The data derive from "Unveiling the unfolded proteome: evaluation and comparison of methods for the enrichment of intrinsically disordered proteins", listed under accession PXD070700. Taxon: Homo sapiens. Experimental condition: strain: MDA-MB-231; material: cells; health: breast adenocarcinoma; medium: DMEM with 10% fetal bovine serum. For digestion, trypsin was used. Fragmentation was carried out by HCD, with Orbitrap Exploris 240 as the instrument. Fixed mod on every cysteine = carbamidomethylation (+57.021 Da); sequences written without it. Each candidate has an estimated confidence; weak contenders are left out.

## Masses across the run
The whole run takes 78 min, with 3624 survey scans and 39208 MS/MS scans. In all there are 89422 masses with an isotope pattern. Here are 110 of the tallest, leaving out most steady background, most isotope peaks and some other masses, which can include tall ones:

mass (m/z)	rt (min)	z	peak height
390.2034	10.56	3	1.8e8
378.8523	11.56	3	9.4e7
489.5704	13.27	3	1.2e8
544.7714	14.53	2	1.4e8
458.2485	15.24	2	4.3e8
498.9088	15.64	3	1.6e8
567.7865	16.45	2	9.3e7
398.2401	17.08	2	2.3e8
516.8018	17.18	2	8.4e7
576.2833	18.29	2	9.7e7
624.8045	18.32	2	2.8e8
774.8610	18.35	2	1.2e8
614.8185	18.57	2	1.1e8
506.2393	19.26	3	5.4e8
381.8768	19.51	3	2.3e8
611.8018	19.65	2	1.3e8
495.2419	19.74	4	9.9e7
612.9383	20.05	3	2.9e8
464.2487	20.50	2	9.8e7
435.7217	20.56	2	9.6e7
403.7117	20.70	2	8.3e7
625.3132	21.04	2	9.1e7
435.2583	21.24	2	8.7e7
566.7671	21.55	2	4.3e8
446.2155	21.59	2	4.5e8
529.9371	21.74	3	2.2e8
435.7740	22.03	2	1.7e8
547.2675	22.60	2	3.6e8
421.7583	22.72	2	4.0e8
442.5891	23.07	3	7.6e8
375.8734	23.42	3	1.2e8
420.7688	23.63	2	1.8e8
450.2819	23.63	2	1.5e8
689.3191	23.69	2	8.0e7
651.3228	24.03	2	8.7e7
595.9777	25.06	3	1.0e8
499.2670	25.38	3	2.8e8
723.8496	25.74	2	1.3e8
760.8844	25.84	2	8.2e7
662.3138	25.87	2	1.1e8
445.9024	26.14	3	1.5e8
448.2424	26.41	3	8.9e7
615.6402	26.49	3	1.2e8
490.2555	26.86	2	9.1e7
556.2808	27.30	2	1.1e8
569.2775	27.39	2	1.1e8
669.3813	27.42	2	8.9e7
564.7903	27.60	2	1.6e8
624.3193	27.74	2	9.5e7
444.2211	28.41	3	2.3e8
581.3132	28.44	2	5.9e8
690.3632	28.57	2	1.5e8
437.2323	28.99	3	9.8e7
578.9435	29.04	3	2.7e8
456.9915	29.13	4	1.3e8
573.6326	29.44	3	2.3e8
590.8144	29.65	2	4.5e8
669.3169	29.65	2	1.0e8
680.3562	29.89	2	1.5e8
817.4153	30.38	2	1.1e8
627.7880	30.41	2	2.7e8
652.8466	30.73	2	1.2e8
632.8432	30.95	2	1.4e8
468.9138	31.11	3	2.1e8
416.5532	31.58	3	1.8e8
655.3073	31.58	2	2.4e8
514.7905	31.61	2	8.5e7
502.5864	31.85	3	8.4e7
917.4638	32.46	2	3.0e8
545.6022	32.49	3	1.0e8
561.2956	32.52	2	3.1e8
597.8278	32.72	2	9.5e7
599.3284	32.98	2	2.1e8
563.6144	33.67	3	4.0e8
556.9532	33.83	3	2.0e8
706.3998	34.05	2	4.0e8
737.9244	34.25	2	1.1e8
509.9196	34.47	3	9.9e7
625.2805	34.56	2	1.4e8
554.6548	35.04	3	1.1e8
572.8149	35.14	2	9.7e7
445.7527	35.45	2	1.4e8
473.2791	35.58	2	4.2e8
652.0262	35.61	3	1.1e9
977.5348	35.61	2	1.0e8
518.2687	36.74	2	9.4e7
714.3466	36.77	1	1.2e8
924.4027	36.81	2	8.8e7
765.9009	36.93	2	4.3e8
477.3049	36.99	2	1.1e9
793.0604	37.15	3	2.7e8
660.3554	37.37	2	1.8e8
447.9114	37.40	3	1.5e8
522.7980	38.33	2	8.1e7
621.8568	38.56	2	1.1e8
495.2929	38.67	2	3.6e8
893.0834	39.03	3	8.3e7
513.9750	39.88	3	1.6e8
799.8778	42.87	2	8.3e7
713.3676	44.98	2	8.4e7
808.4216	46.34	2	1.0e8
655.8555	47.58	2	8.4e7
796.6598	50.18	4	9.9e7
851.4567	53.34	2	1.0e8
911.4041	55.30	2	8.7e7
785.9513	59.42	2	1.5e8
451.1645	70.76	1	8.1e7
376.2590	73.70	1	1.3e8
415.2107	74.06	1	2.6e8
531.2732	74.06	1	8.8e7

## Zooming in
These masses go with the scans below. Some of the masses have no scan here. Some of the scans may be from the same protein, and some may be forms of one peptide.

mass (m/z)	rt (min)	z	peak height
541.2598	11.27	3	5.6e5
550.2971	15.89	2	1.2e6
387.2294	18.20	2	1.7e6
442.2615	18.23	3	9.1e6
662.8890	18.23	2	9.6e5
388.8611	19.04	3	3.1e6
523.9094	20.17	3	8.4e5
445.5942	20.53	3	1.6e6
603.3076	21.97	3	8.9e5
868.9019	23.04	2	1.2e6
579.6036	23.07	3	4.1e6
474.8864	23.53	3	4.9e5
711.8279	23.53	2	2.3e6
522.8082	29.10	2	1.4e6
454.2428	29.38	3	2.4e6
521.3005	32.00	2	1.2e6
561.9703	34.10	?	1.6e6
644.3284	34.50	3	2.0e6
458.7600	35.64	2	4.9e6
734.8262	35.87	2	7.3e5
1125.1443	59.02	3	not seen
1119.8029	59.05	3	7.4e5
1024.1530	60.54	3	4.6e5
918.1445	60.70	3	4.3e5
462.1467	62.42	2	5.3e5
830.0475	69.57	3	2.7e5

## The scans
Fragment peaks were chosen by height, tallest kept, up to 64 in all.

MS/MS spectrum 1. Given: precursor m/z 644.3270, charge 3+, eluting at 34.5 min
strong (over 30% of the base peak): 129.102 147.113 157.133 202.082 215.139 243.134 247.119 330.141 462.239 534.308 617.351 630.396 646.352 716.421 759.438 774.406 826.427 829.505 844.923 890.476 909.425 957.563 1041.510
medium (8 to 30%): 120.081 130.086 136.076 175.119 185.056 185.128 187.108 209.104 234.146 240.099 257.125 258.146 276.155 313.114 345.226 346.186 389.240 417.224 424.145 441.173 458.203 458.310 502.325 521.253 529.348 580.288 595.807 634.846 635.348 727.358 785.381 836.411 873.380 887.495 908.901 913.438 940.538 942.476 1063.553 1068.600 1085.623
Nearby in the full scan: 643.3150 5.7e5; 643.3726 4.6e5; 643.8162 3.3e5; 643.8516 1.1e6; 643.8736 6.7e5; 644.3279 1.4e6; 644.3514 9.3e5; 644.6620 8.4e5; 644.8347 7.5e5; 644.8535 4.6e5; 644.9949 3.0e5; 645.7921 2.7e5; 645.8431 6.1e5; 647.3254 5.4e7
Annotated peaks: 175.119 is y1 +R | 345.226 is y3 +LG | 458.310 is y4 +I | 529.348 is y5 +A | 630.396 is y6 +T | 759.438 is y7 +E | 890.476 is y8 +M | 844.923 is y15 2+ | 243.134 is b2 +LE | 785.381 is b7 | 913.438 is b8 +Q | 521.253 is b9 2+ +Q | 836.411 is y15-NH3 2+ | 215.139 is a2
Top candidate: LEAERGEQQMETAILGR (prob. 99%)
From: Collagen alpha-1(XIII) chain (COL13A1, Q5TAT6)
Probably mixed in: SNQQLVDIIEK (2+, m/z 643.85): 147.113 is y1 | 202.082 is b2 | 276.155 is y2 | 330.141 is b3 | 389.240 is y3 | 458.203 is b4 | 502.325 is y4 | 617.351 is y5 | 716.421 is y6 | 829.505 is y7 | 957.563 is y8 | 1085.623 is y9

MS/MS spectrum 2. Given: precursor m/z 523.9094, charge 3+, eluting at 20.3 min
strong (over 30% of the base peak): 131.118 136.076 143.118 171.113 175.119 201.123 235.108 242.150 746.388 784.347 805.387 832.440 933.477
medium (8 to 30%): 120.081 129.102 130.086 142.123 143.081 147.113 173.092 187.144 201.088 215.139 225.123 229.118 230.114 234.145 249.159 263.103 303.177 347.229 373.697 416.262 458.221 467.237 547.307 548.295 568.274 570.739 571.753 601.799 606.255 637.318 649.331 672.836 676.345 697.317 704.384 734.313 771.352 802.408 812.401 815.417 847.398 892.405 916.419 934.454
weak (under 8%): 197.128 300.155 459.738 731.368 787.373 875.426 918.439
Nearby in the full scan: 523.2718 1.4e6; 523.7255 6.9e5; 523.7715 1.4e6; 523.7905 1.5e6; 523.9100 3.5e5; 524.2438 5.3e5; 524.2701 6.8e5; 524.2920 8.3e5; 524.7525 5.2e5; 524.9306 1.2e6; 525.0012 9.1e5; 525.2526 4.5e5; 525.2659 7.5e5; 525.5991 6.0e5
Annotated peaks: nothing assigned
Top candidate: none found

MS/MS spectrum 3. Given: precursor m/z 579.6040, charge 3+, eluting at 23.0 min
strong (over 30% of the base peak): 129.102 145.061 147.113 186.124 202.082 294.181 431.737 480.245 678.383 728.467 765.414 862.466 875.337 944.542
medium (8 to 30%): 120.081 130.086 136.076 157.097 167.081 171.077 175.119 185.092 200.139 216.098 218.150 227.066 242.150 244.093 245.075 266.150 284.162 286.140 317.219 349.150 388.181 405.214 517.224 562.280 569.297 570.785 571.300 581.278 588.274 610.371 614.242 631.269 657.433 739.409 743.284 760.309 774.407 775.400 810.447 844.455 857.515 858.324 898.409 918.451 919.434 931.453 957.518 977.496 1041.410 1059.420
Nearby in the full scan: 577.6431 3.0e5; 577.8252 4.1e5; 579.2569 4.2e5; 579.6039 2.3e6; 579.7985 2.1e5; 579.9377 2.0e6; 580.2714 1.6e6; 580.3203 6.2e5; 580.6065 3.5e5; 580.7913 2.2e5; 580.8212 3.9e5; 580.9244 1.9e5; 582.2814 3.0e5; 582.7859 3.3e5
Annotated peaks: 147.113 is y1 +K | 294.181 is y2 +F | 480.245 is y4 +GE | 678.383 is y6 +VV | 765.414 is y7 +S | 862.466 is y8 +P | 431.737 is y8 2+ | 977.496 is y9 +D | 186.124 is b2 +GK | 388.181 is b4 +SD | 517.224 is b5 +E | 631.269 is b6 +N | 760.309 is b7 +E | 875.337 is b8 +D | 1059.420 is b10 +PS | 129.102 is y1-H2O | 130.086 is y1-NH3 | 405.214 is y3-H2O | 844.455 is y8-H2O | 614.242 is b6-NH3 | 743.284 is b7-NH3 | 1041.410 is b10-H2O | 157.097 is int VG | 167.081 is int PS-H2O | 185.092 is int PS | 227.066 is int DE-H2O | 244.093 is int EN | 245.075 is int DE | 266.150 is int PSV-H2O | 284.162 is int PSV | 286.140 is int VGE | 120.081 is imm F
Top candidate: GKSDENEDPSVVGEFK (prob. 99%)
From: Myoferlin (MYOF, Q9NZM1)
Probably mixed in: SGASEANLIVAK (2+, m/z 580.32): 145.061 is b2 | 216.098 is b3 | 218.150 is y2 | 317.219 is y3 | 657.433 is y6 | 728.467 is y7 | 944.542 is y9

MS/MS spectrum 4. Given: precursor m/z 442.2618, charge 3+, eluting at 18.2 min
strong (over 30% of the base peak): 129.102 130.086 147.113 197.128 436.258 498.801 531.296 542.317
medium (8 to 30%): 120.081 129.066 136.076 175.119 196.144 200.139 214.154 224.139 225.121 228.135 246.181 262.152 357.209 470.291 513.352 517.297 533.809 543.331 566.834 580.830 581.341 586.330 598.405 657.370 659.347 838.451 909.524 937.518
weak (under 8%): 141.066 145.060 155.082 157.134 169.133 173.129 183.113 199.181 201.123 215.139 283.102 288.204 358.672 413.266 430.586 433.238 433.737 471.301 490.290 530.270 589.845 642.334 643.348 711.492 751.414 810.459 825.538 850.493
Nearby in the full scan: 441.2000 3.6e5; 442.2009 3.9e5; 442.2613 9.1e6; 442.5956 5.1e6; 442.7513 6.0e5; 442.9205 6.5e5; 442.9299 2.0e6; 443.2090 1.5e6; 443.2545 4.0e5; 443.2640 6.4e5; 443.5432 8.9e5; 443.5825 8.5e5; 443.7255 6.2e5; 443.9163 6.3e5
Annotated peaks: 147.113 is y1 +K | 246.181 is y2 +V | 173.129 is y3 2+ +V | 598.405 is y5 +RP | 711.492 is y6 +I | 825.538 is y7 +N | 413.266 is y7 2+ | 470.291 is y8 2+ +N | 498.801 is y9 2+ +G | 542.317 is y10 2+ +S | 129.102 is y1-H2O | 130.086 is y1-NH3 | 490.290 is y9-NH3 2+ | 533.809 is y10-NH3 2+ | 224.139 is b2-H2O | 225.121 is b2-NH3 | 433.238 is b8-H2O 2+ | 531.296 is b10-H2O 2+ | 580.830 is b11-H2O 2+ | 214.154 is a2 | 436.258 is p-H2O 3+ | 145.060 is int SG | 169.133 is int PV-CO | 183.113 is int LS-H2O | 197.128 is int PV | 200.139 is int NI-CO | 201.123 is int LS | 228.135 is int NI
Top candidate: QLSGNNIRPVVK (prob. 99%)
From: Myoferlin (MYOF, Q9NZM1)

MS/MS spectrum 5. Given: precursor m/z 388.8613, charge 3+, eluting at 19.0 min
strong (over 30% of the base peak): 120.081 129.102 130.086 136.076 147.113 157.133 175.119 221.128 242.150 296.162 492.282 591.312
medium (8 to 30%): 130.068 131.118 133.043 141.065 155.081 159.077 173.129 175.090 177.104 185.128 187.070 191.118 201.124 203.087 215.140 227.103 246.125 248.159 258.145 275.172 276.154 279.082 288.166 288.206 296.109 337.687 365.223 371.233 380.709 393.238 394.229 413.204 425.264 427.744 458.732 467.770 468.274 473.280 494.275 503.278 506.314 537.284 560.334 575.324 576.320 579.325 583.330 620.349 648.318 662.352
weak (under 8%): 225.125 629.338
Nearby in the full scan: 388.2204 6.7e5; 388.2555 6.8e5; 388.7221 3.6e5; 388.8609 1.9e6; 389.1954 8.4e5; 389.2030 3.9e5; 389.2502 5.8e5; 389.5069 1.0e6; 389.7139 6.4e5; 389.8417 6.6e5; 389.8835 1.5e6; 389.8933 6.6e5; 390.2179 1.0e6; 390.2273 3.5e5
Annotated peaks: 147.113 is y1 +K | 248.159 is y2 +T | 492.282 is y4 +PF | 629.338 is y5 +H | 458.732 is y8 2+ +GET | 129.102 is y1-H2O | 130.086 is y1-NH3 | 221.128 is a2 | 120.081 is imm F
Top candidate: TFGETHPFTK (prob. 99%)
From: Leukotriene A-4 hydrolase (LTA4H, P09960)

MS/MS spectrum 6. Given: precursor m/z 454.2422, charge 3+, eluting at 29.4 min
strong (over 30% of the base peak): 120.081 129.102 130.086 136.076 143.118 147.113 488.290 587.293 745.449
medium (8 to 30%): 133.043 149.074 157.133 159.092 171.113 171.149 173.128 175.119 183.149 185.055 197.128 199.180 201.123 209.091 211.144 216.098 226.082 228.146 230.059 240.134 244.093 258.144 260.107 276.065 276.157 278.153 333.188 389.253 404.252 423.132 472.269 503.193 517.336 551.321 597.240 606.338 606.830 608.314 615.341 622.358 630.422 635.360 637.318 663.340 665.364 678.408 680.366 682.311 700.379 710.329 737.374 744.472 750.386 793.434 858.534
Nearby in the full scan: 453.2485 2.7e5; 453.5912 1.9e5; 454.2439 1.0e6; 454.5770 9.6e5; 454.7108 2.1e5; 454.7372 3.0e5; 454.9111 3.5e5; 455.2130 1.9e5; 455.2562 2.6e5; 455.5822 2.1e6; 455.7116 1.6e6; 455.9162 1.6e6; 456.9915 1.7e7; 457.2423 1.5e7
Annotated peaks: 147.113 is y1 +K | 276.157 is y2 +E | 404.252 is y3 +K | 517.336 is y4 +L | 630.422 is y5 +I | 745.449 is y6 +D | 858.534 is y7 +L | 615.341 is y10 2+ +QNE | 260.107 is b2 +MQ | 503.193 is b4 +NE | 129.102 is y1-H2O | 130.086 is y1-NH3 | 258.144 is y2-H2O | 606.338 is y10-H2O 2+ | 606.830 is y10-NH3 2+
Top candidate: MQNELDILKEK (prob. 99%)
From: Isoform 4 of Inhibitor of nuclear factor kappa-B kinase-interacting protein (IKBIP, Q70UQ0-4)

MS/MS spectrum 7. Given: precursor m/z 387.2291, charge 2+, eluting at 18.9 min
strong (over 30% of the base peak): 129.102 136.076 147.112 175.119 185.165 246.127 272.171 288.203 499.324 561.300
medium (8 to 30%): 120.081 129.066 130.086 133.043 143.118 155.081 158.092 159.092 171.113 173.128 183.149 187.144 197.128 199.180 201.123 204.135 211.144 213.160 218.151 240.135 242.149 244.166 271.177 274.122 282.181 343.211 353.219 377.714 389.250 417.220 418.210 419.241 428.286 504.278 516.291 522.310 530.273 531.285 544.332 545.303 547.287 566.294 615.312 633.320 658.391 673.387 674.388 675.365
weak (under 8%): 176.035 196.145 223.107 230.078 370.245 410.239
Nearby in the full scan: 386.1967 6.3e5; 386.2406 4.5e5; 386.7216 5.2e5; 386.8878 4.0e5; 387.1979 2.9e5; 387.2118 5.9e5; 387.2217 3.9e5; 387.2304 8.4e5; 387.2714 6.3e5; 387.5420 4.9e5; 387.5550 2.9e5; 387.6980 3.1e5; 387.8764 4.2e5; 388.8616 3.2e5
Annotated peaks: 175.119 is y1 +R | 288.203 is y2 +I | 504.278 is y4 +TD | 561.300 is y5 +G | 213.160 is b2 +IV | 158.092 is y1-NH3 | 271.177 is y2-NH3 | 353.219 is b4-H2O | 185.165 is a2
Top candidate: IVGTDIR (prob. 95%)
From: E3 ubiquitin-protein ligase RNF123 (RNF123, Q5XPI4)

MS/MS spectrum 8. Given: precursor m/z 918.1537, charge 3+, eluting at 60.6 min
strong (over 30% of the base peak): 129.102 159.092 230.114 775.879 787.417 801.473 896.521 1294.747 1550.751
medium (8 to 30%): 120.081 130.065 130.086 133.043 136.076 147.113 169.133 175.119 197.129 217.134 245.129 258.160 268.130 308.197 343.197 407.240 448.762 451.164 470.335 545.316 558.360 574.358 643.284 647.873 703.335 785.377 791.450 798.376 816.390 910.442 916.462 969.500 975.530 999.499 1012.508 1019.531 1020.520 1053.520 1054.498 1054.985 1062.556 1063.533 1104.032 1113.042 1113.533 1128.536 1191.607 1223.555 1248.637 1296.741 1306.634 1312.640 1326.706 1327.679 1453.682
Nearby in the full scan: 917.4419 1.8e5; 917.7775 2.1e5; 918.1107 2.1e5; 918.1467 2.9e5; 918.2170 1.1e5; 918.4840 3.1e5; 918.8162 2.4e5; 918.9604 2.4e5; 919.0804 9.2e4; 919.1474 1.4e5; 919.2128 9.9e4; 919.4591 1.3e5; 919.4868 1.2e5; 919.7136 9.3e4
Annotated peaks: 175.119 is y1 +R | 791.450 is y15 2+ | 1062.556 is y21 2+ | 308.197 is b3 +LPP | 136.076 is imm Y
Top candidate: LPPYSAGDGAELSTPGGKLPRLDSVVR (prob. 20%) or KLKAASEAPEEEVSLPWVHLAYQR with an M+1 precursor (prob. 15%) or none of these (prob. 65%)

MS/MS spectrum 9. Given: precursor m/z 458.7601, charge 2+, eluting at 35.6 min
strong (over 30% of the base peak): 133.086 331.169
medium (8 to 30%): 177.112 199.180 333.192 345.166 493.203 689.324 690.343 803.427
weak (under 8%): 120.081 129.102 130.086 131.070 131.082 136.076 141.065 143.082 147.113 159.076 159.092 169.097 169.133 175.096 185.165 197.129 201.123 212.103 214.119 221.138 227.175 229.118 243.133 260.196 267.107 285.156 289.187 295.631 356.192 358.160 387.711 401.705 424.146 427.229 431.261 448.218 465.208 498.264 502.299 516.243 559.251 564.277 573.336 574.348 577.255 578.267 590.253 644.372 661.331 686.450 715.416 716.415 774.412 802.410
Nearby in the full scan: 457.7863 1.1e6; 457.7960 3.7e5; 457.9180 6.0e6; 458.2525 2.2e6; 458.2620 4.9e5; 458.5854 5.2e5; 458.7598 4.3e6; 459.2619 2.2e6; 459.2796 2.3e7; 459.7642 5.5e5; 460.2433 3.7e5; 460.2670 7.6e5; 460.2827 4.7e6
Annotated peaks: 147.113 is y1 +K | 333.192 is y2 +W | 448.218 is y3 +D | 577.255 is y4 +E | 690.343 is y5 +I | 803.427 is y6 +L | 227.175 is b2 +IL | 129.102 is y1-H2O | 130.086 is y1-NH3 | 559.251 is y4-H2O | 199.180 is a2 | 358.160 is int IED | 159.092 is imm W
Top candidate: ILIEDWK (prob. 99%)
From: Glucosidase 2 subunit beta (PRKCSH, P14314)

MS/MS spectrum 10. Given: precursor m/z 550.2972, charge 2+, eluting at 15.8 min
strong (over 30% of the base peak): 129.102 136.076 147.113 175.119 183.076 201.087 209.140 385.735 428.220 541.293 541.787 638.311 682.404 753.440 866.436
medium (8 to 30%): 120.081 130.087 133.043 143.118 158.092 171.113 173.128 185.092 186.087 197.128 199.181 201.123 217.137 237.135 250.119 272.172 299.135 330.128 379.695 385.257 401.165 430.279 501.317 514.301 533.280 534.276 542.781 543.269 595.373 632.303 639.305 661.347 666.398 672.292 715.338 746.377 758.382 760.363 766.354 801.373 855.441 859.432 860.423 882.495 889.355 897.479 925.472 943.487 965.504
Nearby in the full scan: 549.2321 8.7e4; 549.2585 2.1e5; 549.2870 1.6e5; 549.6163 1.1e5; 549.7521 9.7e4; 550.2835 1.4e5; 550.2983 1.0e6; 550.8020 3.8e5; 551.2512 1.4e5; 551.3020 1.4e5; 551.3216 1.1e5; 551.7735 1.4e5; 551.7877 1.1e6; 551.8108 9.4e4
Annotated peaks: 175.119 is y1 +R | 385.257 is y3 +PL | 385.735 is y7 2+ | 201.087 is b2 +[+42.0106]-SA | 330.128 is b3 +E | 401.165 is b4 +A | 715.338 is b7 +SAR | 925.472 is b9 +PL | 158.092 is y1-NH3 | 595.373 is y5-NH3 | 682.404 is y6-NH3 | 753.440 is y7-NH3 | 183.076 is b2-H2O | 897.479 is a9 | 541.293 is p-H2O 2+ | 541.787 is p-NH3 2+
Top candidate: [+42.0106]-SAEASARPLR (prob. 99%)
From: Dynactin subunit 1 (DCTN1, Q14203)

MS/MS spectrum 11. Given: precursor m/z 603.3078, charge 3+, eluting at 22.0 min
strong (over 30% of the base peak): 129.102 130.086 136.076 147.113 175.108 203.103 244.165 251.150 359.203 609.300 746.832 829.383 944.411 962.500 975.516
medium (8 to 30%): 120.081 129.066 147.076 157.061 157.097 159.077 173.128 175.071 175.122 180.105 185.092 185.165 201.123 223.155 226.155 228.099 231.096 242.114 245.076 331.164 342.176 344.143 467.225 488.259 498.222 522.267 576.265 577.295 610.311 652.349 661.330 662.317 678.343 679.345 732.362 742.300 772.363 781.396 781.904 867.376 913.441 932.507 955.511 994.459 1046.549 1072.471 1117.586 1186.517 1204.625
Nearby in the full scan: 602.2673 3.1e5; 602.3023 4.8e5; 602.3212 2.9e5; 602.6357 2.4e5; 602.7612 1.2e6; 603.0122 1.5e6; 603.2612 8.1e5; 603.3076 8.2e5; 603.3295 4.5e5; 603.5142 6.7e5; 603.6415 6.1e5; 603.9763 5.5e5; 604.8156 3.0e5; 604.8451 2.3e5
Annotated peaks: 147.113 is y1 +K | 244.165 is y2 +P | 975.516 is y8 | 488.259 is y8 2+ | 1046.549 is y9 +A | 1117.586 is y10 +A | 1204.625 is y11 +S | 652.349 is y12 2+ +V | 781.904 is y15 2+ +STA | 175.071 is b2 +SS | 129.102 is y1-H2O | 130.086 is y1-NH3 | 226.155 is y2-H2O | 679.345 is y13-NH3 2+ | 157.061 is b2-H2O | 228.099 is b3-H2O | 147.076 is a2 | 331.164 is int ASTA | 120.081 is imm F
Top candidate: SSASTAVSAAPTEKEFPK (prob. 99%)
From: Glucocorticoid receptor (NR3C1, P04150)
Probably mixed in: TTEDEVHICHNQDGYSYPSR (4+, m/z 602.76): 203.103 is b2 | 359.203 is y3 | 522.267 is y4 | 609.300 is y5 | 772.363 is y6 | 829.383 is y7 | 944.411 is y8 | 1072.471 is y9 | 1186.517 is y10

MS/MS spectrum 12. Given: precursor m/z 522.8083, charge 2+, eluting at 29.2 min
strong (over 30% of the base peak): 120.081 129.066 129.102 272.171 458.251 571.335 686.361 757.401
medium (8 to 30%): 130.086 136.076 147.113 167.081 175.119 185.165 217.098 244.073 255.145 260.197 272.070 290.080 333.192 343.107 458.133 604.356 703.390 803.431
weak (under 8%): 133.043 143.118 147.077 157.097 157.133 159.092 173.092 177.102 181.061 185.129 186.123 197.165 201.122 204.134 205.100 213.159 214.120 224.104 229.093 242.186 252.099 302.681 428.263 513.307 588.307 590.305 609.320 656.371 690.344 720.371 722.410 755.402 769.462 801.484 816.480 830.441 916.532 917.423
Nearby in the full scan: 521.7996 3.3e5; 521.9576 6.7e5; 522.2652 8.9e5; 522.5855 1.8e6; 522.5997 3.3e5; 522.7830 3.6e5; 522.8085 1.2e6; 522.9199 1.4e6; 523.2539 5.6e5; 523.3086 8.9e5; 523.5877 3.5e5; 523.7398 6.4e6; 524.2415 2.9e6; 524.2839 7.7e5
Against scan 9, the neutral mass is about 128.10 Da heavier. Shared peaks include that scan's y1, y2, y5 and y6.
Annotated peaks: 147.113 is y1 +K | 333.192 is y2 +W | 690.344 is y5 +IED | 803.431 is y6 +L | 242.186 is b2 +KI | 129.102 is y1-H2O | 130.086 is y1-NH3 | 159.092 is imm W
Top candidate: KILIEDWK (prob. 90%)
From: Glucosidase 2 subunit beta (PRKCSH, P14314)

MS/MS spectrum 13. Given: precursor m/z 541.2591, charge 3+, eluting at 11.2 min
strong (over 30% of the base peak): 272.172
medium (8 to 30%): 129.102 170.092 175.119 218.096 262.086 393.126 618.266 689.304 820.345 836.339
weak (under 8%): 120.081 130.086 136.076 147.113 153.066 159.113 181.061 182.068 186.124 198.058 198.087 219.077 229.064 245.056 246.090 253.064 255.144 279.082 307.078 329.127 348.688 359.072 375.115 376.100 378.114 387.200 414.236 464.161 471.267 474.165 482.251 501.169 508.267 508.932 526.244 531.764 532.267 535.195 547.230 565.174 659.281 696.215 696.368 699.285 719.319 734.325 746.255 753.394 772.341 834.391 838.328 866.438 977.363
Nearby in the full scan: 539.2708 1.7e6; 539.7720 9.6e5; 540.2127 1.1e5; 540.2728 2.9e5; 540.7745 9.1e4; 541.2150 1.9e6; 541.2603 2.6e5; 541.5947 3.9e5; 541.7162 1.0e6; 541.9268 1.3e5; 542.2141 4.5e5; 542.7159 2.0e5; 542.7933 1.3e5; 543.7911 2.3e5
Annotated peaks: 147.113 is y1 +K | 414.236 is y4 +PP[+15.9949]G | 696.368 is y7 +PQG | 348.688 is y7 2+ | 753.394 is y8 +G | 866.438 is y9 +P[+15.9949] | 482.251 is y10 2+ +P | 186.124 is b2 +GK | 659.281 is b7 | 129.102 is y1-H2O | 130.086 is y1-NH3
Top candidate: GKPGDM[+15.9949]GPP[+15.9949]GPQGPP[+15.9949]GK (prob. 25%) or GKP[+15.9949]GDMGPP[+15.9949]GPQGPP[+15.9949]GK (prob. 10%) or none of these (prob. 65%)
From: Collagen alpha-1(XIII) chain (COL13A1, Q5TAT6), if the peptide is right

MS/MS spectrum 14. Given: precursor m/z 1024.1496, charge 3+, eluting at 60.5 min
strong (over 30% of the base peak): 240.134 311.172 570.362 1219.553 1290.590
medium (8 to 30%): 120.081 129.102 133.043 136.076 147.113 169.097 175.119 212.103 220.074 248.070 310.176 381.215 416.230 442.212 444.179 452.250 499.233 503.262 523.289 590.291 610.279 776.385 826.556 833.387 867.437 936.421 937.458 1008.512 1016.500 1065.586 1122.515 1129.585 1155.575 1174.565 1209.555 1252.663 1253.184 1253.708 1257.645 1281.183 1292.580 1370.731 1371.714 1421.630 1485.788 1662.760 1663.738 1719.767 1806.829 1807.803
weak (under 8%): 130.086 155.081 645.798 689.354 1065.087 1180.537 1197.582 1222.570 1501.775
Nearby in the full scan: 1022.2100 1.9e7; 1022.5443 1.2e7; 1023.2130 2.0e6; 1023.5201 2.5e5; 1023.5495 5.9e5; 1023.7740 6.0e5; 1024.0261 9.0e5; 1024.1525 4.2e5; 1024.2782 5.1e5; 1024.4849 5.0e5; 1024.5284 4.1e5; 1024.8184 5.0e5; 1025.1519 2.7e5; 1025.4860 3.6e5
Annotated peaks: 175.119 is y1 +R | 416.230 is y4 +GPS | 503.262 is y5 +S | 590.291 is y6 +S | 689.354 is y7 +V | 776.385 is y8 +S | 936.421 is y9 +C | 1122.515 is y10 +W | 1219.553 is y11 +P | 610.279 is y11 2+ | 1290.590 is y12 +A | 645.798 is y12 2+ | 1421.630 is y13 +M | 1662.760 is y16 +PGS | 1719.767 is y17 +G | 1180.537 is y24 2+ | 310.176 is b3 +[+42.0106]-AVP | 381.215 is b4 +A | 452.250 is b5 +A | 523.289 is b6 +A | 212.103 is int GPG | 240.134 is int PAA | 311.172 is int PAAA | 442.212 is int PAAAM | 499.233 is int PAAAMG | 133.043 is imm C(cam)
Top candidate: [+42.0106]-AVPAAAMGPSALGQSGPGSMAPWCSVSSGPSR (prob. 99%)
From: THO complex subunit 3 (THOC3, Q96J01)

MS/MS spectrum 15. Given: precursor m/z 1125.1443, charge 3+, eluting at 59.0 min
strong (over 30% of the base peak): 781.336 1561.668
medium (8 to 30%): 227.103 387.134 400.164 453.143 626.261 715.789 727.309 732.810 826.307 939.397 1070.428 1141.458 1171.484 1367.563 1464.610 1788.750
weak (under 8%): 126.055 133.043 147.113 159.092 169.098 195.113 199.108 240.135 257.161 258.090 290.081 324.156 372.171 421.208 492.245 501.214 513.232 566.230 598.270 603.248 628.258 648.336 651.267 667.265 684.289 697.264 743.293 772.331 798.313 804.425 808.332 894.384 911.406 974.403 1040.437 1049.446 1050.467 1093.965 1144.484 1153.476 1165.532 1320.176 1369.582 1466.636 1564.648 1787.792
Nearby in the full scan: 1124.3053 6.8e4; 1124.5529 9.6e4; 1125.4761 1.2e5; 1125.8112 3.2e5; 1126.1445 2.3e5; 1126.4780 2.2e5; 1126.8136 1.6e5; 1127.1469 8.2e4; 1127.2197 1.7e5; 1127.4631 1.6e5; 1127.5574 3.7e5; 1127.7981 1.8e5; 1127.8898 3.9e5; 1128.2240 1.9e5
Annotated peaks: 513.232 is y4 | 628.258 is y5 +D | 743.293 is y6 +D | 1070.428 is y9 +PTE | 1141.458 is y10 +A | 1367.563 is y12 +PE | 684.289 is y12 2+ | 1464.610 is y13 +P | 732.810 is y13 2+ | 1561.668 is y14 +P | 781.336 is y14 2+ | 894.384 is y16 2+ +PE | 974.403 is y17 2+ +C | 1093.965 is y20 2+ +PAA | 1144.484 is y21 2+ +T | 290.081 is b2 +CE | 453.143 is b3 +Y | 566.230 is b4 +L | 697.264 is b5 +M | 826.307 is b6 +E | 939.397 is b7 +L | 772.331 is y14-H2O 2+ | 133.043 is a1 | 798.313 is a6 | 911.406 is a7 | 169.098 is int PA | 195.113 is int PP | 199.108 is int TP | 227.103 is int PE | 240.135 is int PAA | 258.090 is int CP | 324.156 is int PEP | 387.134 is int CPE | 400.164 is int PAAC | 421.208 is int PEPP | 492.245 is int PPPEA | 626.261 is int PAACPE
Top candidate: CEYLMELM[+15.9949]TPAACPEPPPEAPTEDDHDEL (prob. 90%)
From: Glucosidase 2 subunit beta (PRKCSH, P14314)

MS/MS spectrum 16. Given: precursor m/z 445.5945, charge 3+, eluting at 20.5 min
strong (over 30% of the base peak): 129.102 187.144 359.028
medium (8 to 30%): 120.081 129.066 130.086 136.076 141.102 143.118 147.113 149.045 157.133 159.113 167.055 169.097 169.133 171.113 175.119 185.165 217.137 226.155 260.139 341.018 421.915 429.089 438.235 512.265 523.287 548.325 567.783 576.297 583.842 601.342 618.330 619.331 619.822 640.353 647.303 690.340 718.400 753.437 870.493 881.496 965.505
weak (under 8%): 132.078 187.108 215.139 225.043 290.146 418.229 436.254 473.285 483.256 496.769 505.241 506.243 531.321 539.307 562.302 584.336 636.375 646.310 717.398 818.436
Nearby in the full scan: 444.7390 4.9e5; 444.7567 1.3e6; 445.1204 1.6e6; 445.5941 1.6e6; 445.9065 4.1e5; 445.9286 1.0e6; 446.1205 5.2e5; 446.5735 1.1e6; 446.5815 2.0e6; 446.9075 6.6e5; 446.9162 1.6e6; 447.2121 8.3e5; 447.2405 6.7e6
Annotated peaks: 147.113 is y1 +K | 418.229 is y4 +AAE | 870.493 is y8 | 548.325 is y10 2+ +PK | 583.842 is y11 2+ +A | 421.915 is y12 3+ +P | 169.097 is b2 +AP | 129.102 is y1-H2O | 130.086 is y1-NH3 | 141.102 is a2
Top candidate: APAPKPELIAAEK (prob. 90%)
From: CD2-associated protein (CD2AP, Q9Y5K6)
Probably mixed in: TLNQQLTNHIR (3+, m/z 446.58): 175.119 is y1 | 215.139 is b2 | 539.307 is y4 | 640.353 is y5 | 753.437 is y6 | 881.496 is y7

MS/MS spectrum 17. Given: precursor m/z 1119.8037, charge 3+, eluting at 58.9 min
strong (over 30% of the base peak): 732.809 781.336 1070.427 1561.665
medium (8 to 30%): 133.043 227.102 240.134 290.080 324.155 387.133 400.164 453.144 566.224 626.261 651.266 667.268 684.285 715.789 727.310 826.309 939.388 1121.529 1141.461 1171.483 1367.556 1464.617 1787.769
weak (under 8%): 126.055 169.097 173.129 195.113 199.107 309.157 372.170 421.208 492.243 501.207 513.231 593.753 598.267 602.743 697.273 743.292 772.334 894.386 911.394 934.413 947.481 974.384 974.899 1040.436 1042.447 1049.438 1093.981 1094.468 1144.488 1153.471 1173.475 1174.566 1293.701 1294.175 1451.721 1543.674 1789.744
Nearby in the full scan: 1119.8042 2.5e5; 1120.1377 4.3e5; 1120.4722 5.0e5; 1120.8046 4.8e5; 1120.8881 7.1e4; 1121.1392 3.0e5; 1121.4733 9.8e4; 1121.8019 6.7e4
Compared with scan 15, this peptide measures about 16.02 Da lighter. Recurring here: that scan's y12 2+, y13, y13 2+, y14, y14 2+, y16 2+, y17 2+ and y21 2+.
Annotated peaks: 513.231 is y4 | 743.292 is y6 +DD | 1141.461 is y10 | 1367.556 is y12 +PE | 684.285 is y12 2+ | 1464.617 is y13 +P | 732.809 is y13 2+ | 1561.665 is y14 +P | 781.336 is y14 2+ | 1787.769 is y16 +PE | 894.386 is y16 2+ | 974.384 is y17 2+ +C | 1144.488 is y21 2+ | 290.080 is b2 +CE | 453.144 is b3 +Y | 566.224 is b4 +L | 697.273 is b5 +M | 826.309 is b6 +E | 939.388 is b7 +L | 1070.427 is b8 +M | 1171.483 is b9 +T | 1543.674 is y14-H2O | 772.334 is y14-H2O 2+ | 1153.471 is b9-H2O | 133.043 is a1 | 911.394 is a7 | 1042.447 is a8 | 169.097 is int PA | 195.113 is int PP | 199.107 is int TP | 227.102 is int PE | 240.134 is int PAA | 324.155 is int PEP | 387.133 is int CPE | 400.164 is int PAAC | 421.208 is int PEPP | 492.243 is int PPPEA | 626.261 is int PAACPE
Top candidate: CEYLMELMTPAACPEPPPEAPTEDDHDEL (prob. 99%)
From: Glucosidase 2 subunit beta (PRKCSH, P14314)

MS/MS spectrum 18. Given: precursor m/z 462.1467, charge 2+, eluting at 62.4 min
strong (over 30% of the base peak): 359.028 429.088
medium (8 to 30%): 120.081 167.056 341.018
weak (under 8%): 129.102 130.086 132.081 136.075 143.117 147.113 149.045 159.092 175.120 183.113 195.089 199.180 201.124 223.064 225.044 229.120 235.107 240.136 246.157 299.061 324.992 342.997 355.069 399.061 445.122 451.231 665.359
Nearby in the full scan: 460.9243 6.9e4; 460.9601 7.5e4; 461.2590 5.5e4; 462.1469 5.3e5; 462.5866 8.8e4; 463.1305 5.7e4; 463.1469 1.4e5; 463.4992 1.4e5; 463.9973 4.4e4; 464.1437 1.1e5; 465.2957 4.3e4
Annotated peaks: nothing assigned
Top candidate: no peptide assigned

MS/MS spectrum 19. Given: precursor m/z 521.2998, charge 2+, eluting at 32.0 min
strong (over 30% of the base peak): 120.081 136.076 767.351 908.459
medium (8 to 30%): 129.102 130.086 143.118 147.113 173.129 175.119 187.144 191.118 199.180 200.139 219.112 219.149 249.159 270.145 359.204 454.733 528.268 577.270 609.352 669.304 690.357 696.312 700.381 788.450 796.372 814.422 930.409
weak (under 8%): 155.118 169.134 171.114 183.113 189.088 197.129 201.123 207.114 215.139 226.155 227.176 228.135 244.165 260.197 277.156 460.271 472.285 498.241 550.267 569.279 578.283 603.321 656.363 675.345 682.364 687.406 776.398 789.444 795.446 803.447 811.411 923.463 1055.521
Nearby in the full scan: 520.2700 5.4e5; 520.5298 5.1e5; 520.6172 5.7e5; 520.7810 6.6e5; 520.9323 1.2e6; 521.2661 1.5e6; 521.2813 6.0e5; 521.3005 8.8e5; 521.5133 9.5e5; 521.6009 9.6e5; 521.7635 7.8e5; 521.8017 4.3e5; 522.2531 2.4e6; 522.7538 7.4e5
Annotated peaks: nothing assigned
Top candidate: no peptide assigned
A peptide near this m/z would explain some peaks: FASTVFPSDHIPSR (3+, m/z 520.93): 175.119 is y1 | 219.112 is b2 | 359.204 is y3 | 472.285 is y4 | 811.411 is y7 | 908.459 is y8 | 1055.521 is y9

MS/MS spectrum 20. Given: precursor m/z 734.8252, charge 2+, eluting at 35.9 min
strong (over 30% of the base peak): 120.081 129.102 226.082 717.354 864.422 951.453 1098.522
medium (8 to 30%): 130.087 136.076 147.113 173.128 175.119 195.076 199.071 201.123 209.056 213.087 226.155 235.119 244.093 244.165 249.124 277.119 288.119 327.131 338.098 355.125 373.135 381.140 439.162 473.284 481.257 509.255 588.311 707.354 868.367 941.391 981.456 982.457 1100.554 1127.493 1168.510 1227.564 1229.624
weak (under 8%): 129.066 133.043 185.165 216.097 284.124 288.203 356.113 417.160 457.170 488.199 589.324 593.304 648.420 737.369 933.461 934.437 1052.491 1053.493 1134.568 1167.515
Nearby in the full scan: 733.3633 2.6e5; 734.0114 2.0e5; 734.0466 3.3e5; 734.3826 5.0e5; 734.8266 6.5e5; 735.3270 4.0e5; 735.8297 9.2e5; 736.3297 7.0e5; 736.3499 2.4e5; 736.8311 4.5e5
Annotated peaks: 147.113 is y1 +K | 868.367 is y7 | 981.456 is y8 +L | 1052.491 is y9 +A | 1167.515 is y10 +D | 417.160 is b4 | 488.199 is b5 +A | 129.102 is y1-H2O | 130.087 is y1-NH3 | 213.087 is b2-H2O | 284.124 is b3-H2O | 120.081 is imm F | 982.457 is y8 isotope | 1053.493 is y9 isotope | 1168.510 is y10 isotope
Top candidate: [+42.0106]-STADALDDENTFK (prob. 90%)
From: Double-strand break repair protein MRE11 (MRE11, P49959)

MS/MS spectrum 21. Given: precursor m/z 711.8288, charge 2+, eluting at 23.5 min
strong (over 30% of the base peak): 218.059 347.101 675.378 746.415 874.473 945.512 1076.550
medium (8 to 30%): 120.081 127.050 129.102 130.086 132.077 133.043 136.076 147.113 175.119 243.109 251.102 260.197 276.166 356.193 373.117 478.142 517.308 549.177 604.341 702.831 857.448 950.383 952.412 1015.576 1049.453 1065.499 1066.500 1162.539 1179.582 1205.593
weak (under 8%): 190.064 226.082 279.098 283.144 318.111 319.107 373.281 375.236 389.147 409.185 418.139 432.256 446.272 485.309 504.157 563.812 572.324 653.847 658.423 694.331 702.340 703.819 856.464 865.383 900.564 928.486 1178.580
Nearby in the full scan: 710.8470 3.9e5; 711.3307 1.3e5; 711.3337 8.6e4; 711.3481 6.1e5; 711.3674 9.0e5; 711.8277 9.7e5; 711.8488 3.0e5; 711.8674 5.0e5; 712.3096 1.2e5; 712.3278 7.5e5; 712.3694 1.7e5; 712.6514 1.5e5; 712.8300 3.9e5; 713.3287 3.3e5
Annotated peaks: 175.119 is y1 +R | 276.166 is y2 +T | 375.236 is y3 +V | 446.272 is y4 +A | 517.308 is y5 +A | 604.341 is y6 +S | 675.378 is y7 +A | 746.415 is y8 +A | 874.473 is y9 +Q | 945.512 is y10 +A | 1076.550 is y11 +M | 1205.593 is y12 +E | 218.059 is b2 +CG | 347.101 is b3 +E | 478.142 is b4 +M | 549.177 is b5 +A | 856.464 is y9-H2O | 857.448 is y9-NH3 | 928.486 is y10-NH3 | 133.043 is a1 | 190.064 is a2 | 319.107 is a3 | 318.111 is int GEM | 389.147 is int GEMA
Top candidate: CGEMAQAASAAVTR (prob. 99%)
From: Valine--tRNA ligase (VARS1, P26640)

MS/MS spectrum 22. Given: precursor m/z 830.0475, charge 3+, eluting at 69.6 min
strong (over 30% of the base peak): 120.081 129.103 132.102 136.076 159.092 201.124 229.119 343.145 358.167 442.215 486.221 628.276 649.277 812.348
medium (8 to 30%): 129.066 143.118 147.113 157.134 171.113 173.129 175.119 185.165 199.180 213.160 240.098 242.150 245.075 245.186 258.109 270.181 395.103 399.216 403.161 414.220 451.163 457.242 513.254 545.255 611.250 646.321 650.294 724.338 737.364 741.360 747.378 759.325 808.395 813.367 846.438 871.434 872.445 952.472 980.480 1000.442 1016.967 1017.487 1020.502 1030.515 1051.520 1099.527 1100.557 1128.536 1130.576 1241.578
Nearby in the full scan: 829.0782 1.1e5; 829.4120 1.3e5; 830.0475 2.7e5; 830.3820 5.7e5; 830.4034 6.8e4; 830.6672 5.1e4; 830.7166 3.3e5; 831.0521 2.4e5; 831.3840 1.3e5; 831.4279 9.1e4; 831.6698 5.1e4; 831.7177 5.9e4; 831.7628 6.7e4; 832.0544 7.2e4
Annotated peaks: 132.102 is y1 +I | 245.186 is y2 +L | 872.445 is y8 | 229.119 is b2 +DI | 358.167 is b3 +E | 486.221 is b4 +Q | 649.277 is b5 +Y | 812.348 is b6 +Y | 1000.442 is b8 +ST | 1241.578 is b10 +QI | 201.124 is a2 | 343.145 is int PMN | 442.215 is int PMNV | 628.276 is int PMNVAD | 136.076 is imm Y
Top candidate: DIEQYYSTQIDEMPMNVADLI (prob. 99%)
From: Eukaryotic initiation factor 4A-III (EIF4A3, P38919)

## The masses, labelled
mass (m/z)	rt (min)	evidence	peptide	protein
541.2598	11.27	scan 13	GKPGDM[+15.9949]GPP[+15.9949]GPQGPP[+15.9949]GK (only a guess)	COL13A1, if the peptide is right
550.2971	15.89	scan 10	[+42.0106]-SAEASARPLR	DCTN1
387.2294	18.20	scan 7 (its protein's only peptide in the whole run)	IVGTDIR	RNF123 (rests on one peptide)
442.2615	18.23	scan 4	QLSGNNIRPVVK	MYOF
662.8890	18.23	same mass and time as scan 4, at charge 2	QLSGNNIRPVVK	MYOF
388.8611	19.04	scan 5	TFGETHPFTK	LTA4H
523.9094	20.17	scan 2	unassigned	-
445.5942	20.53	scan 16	APAPKPELIAAEK	CD2AP
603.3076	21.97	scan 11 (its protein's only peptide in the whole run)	SSASTAVSAAPTEKEFPK	NR3C1 (rests on one peptide)
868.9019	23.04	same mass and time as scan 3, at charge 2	GKSDENEDPSVVGEFK	MYOF
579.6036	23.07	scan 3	GKSDENEDPSVVGEFK	MYOF
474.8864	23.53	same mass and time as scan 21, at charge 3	CGEMAQAASAAVTR	VARS1
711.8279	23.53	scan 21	CGEMAQAASAAVTR	VARS1
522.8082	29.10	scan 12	KILIEDWK	PRKCSH
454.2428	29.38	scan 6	MQNELDILKEK	IKBIP
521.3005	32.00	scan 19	unassigned	-
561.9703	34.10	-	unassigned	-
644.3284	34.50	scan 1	LEAERGEQQMETAILGR	COL13A1
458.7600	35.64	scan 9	ILIEDWK	PRKCSH
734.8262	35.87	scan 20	[+42.0106]-STADALDDENTFK	MRE11
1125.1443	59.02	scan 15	CEYLMELM[+15.9949]TPAACPEPPPEAPTEDDHDEL	PRKCSH
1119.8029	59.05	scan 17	CEYLMELMTPAACPEPPPEAPTEDDHDEL	PRKCSH
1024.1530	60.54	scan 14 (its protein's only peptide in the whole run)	[+42.0106]-AVPAAAMGPSALGQSGPGSMAPWCSVSSGPSR	THOC3 (rests on one peptide)
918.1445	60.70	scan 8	LPPYSAGDGAELSTPGGKLPRLDSVVR (only a guess)	-
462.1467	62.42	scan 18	unassigned	-
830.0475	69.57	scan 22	DIEQYYSTQIDEMPMNVADLI	EIF4A3

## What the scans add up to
- Scans 3 and 4: 2 peptides of Myoferlin (MYOF, Q9NZM1). These scans cover residues 210-221 and 1506-1521 of its 2061 residues.
- Scans 9, 12, 15 and 17: 3 peptides of Glucosidase 2 subunit beta (PRKCSH, P14314). These scans cover residues 142-149 and 500-528 of its 528 residues.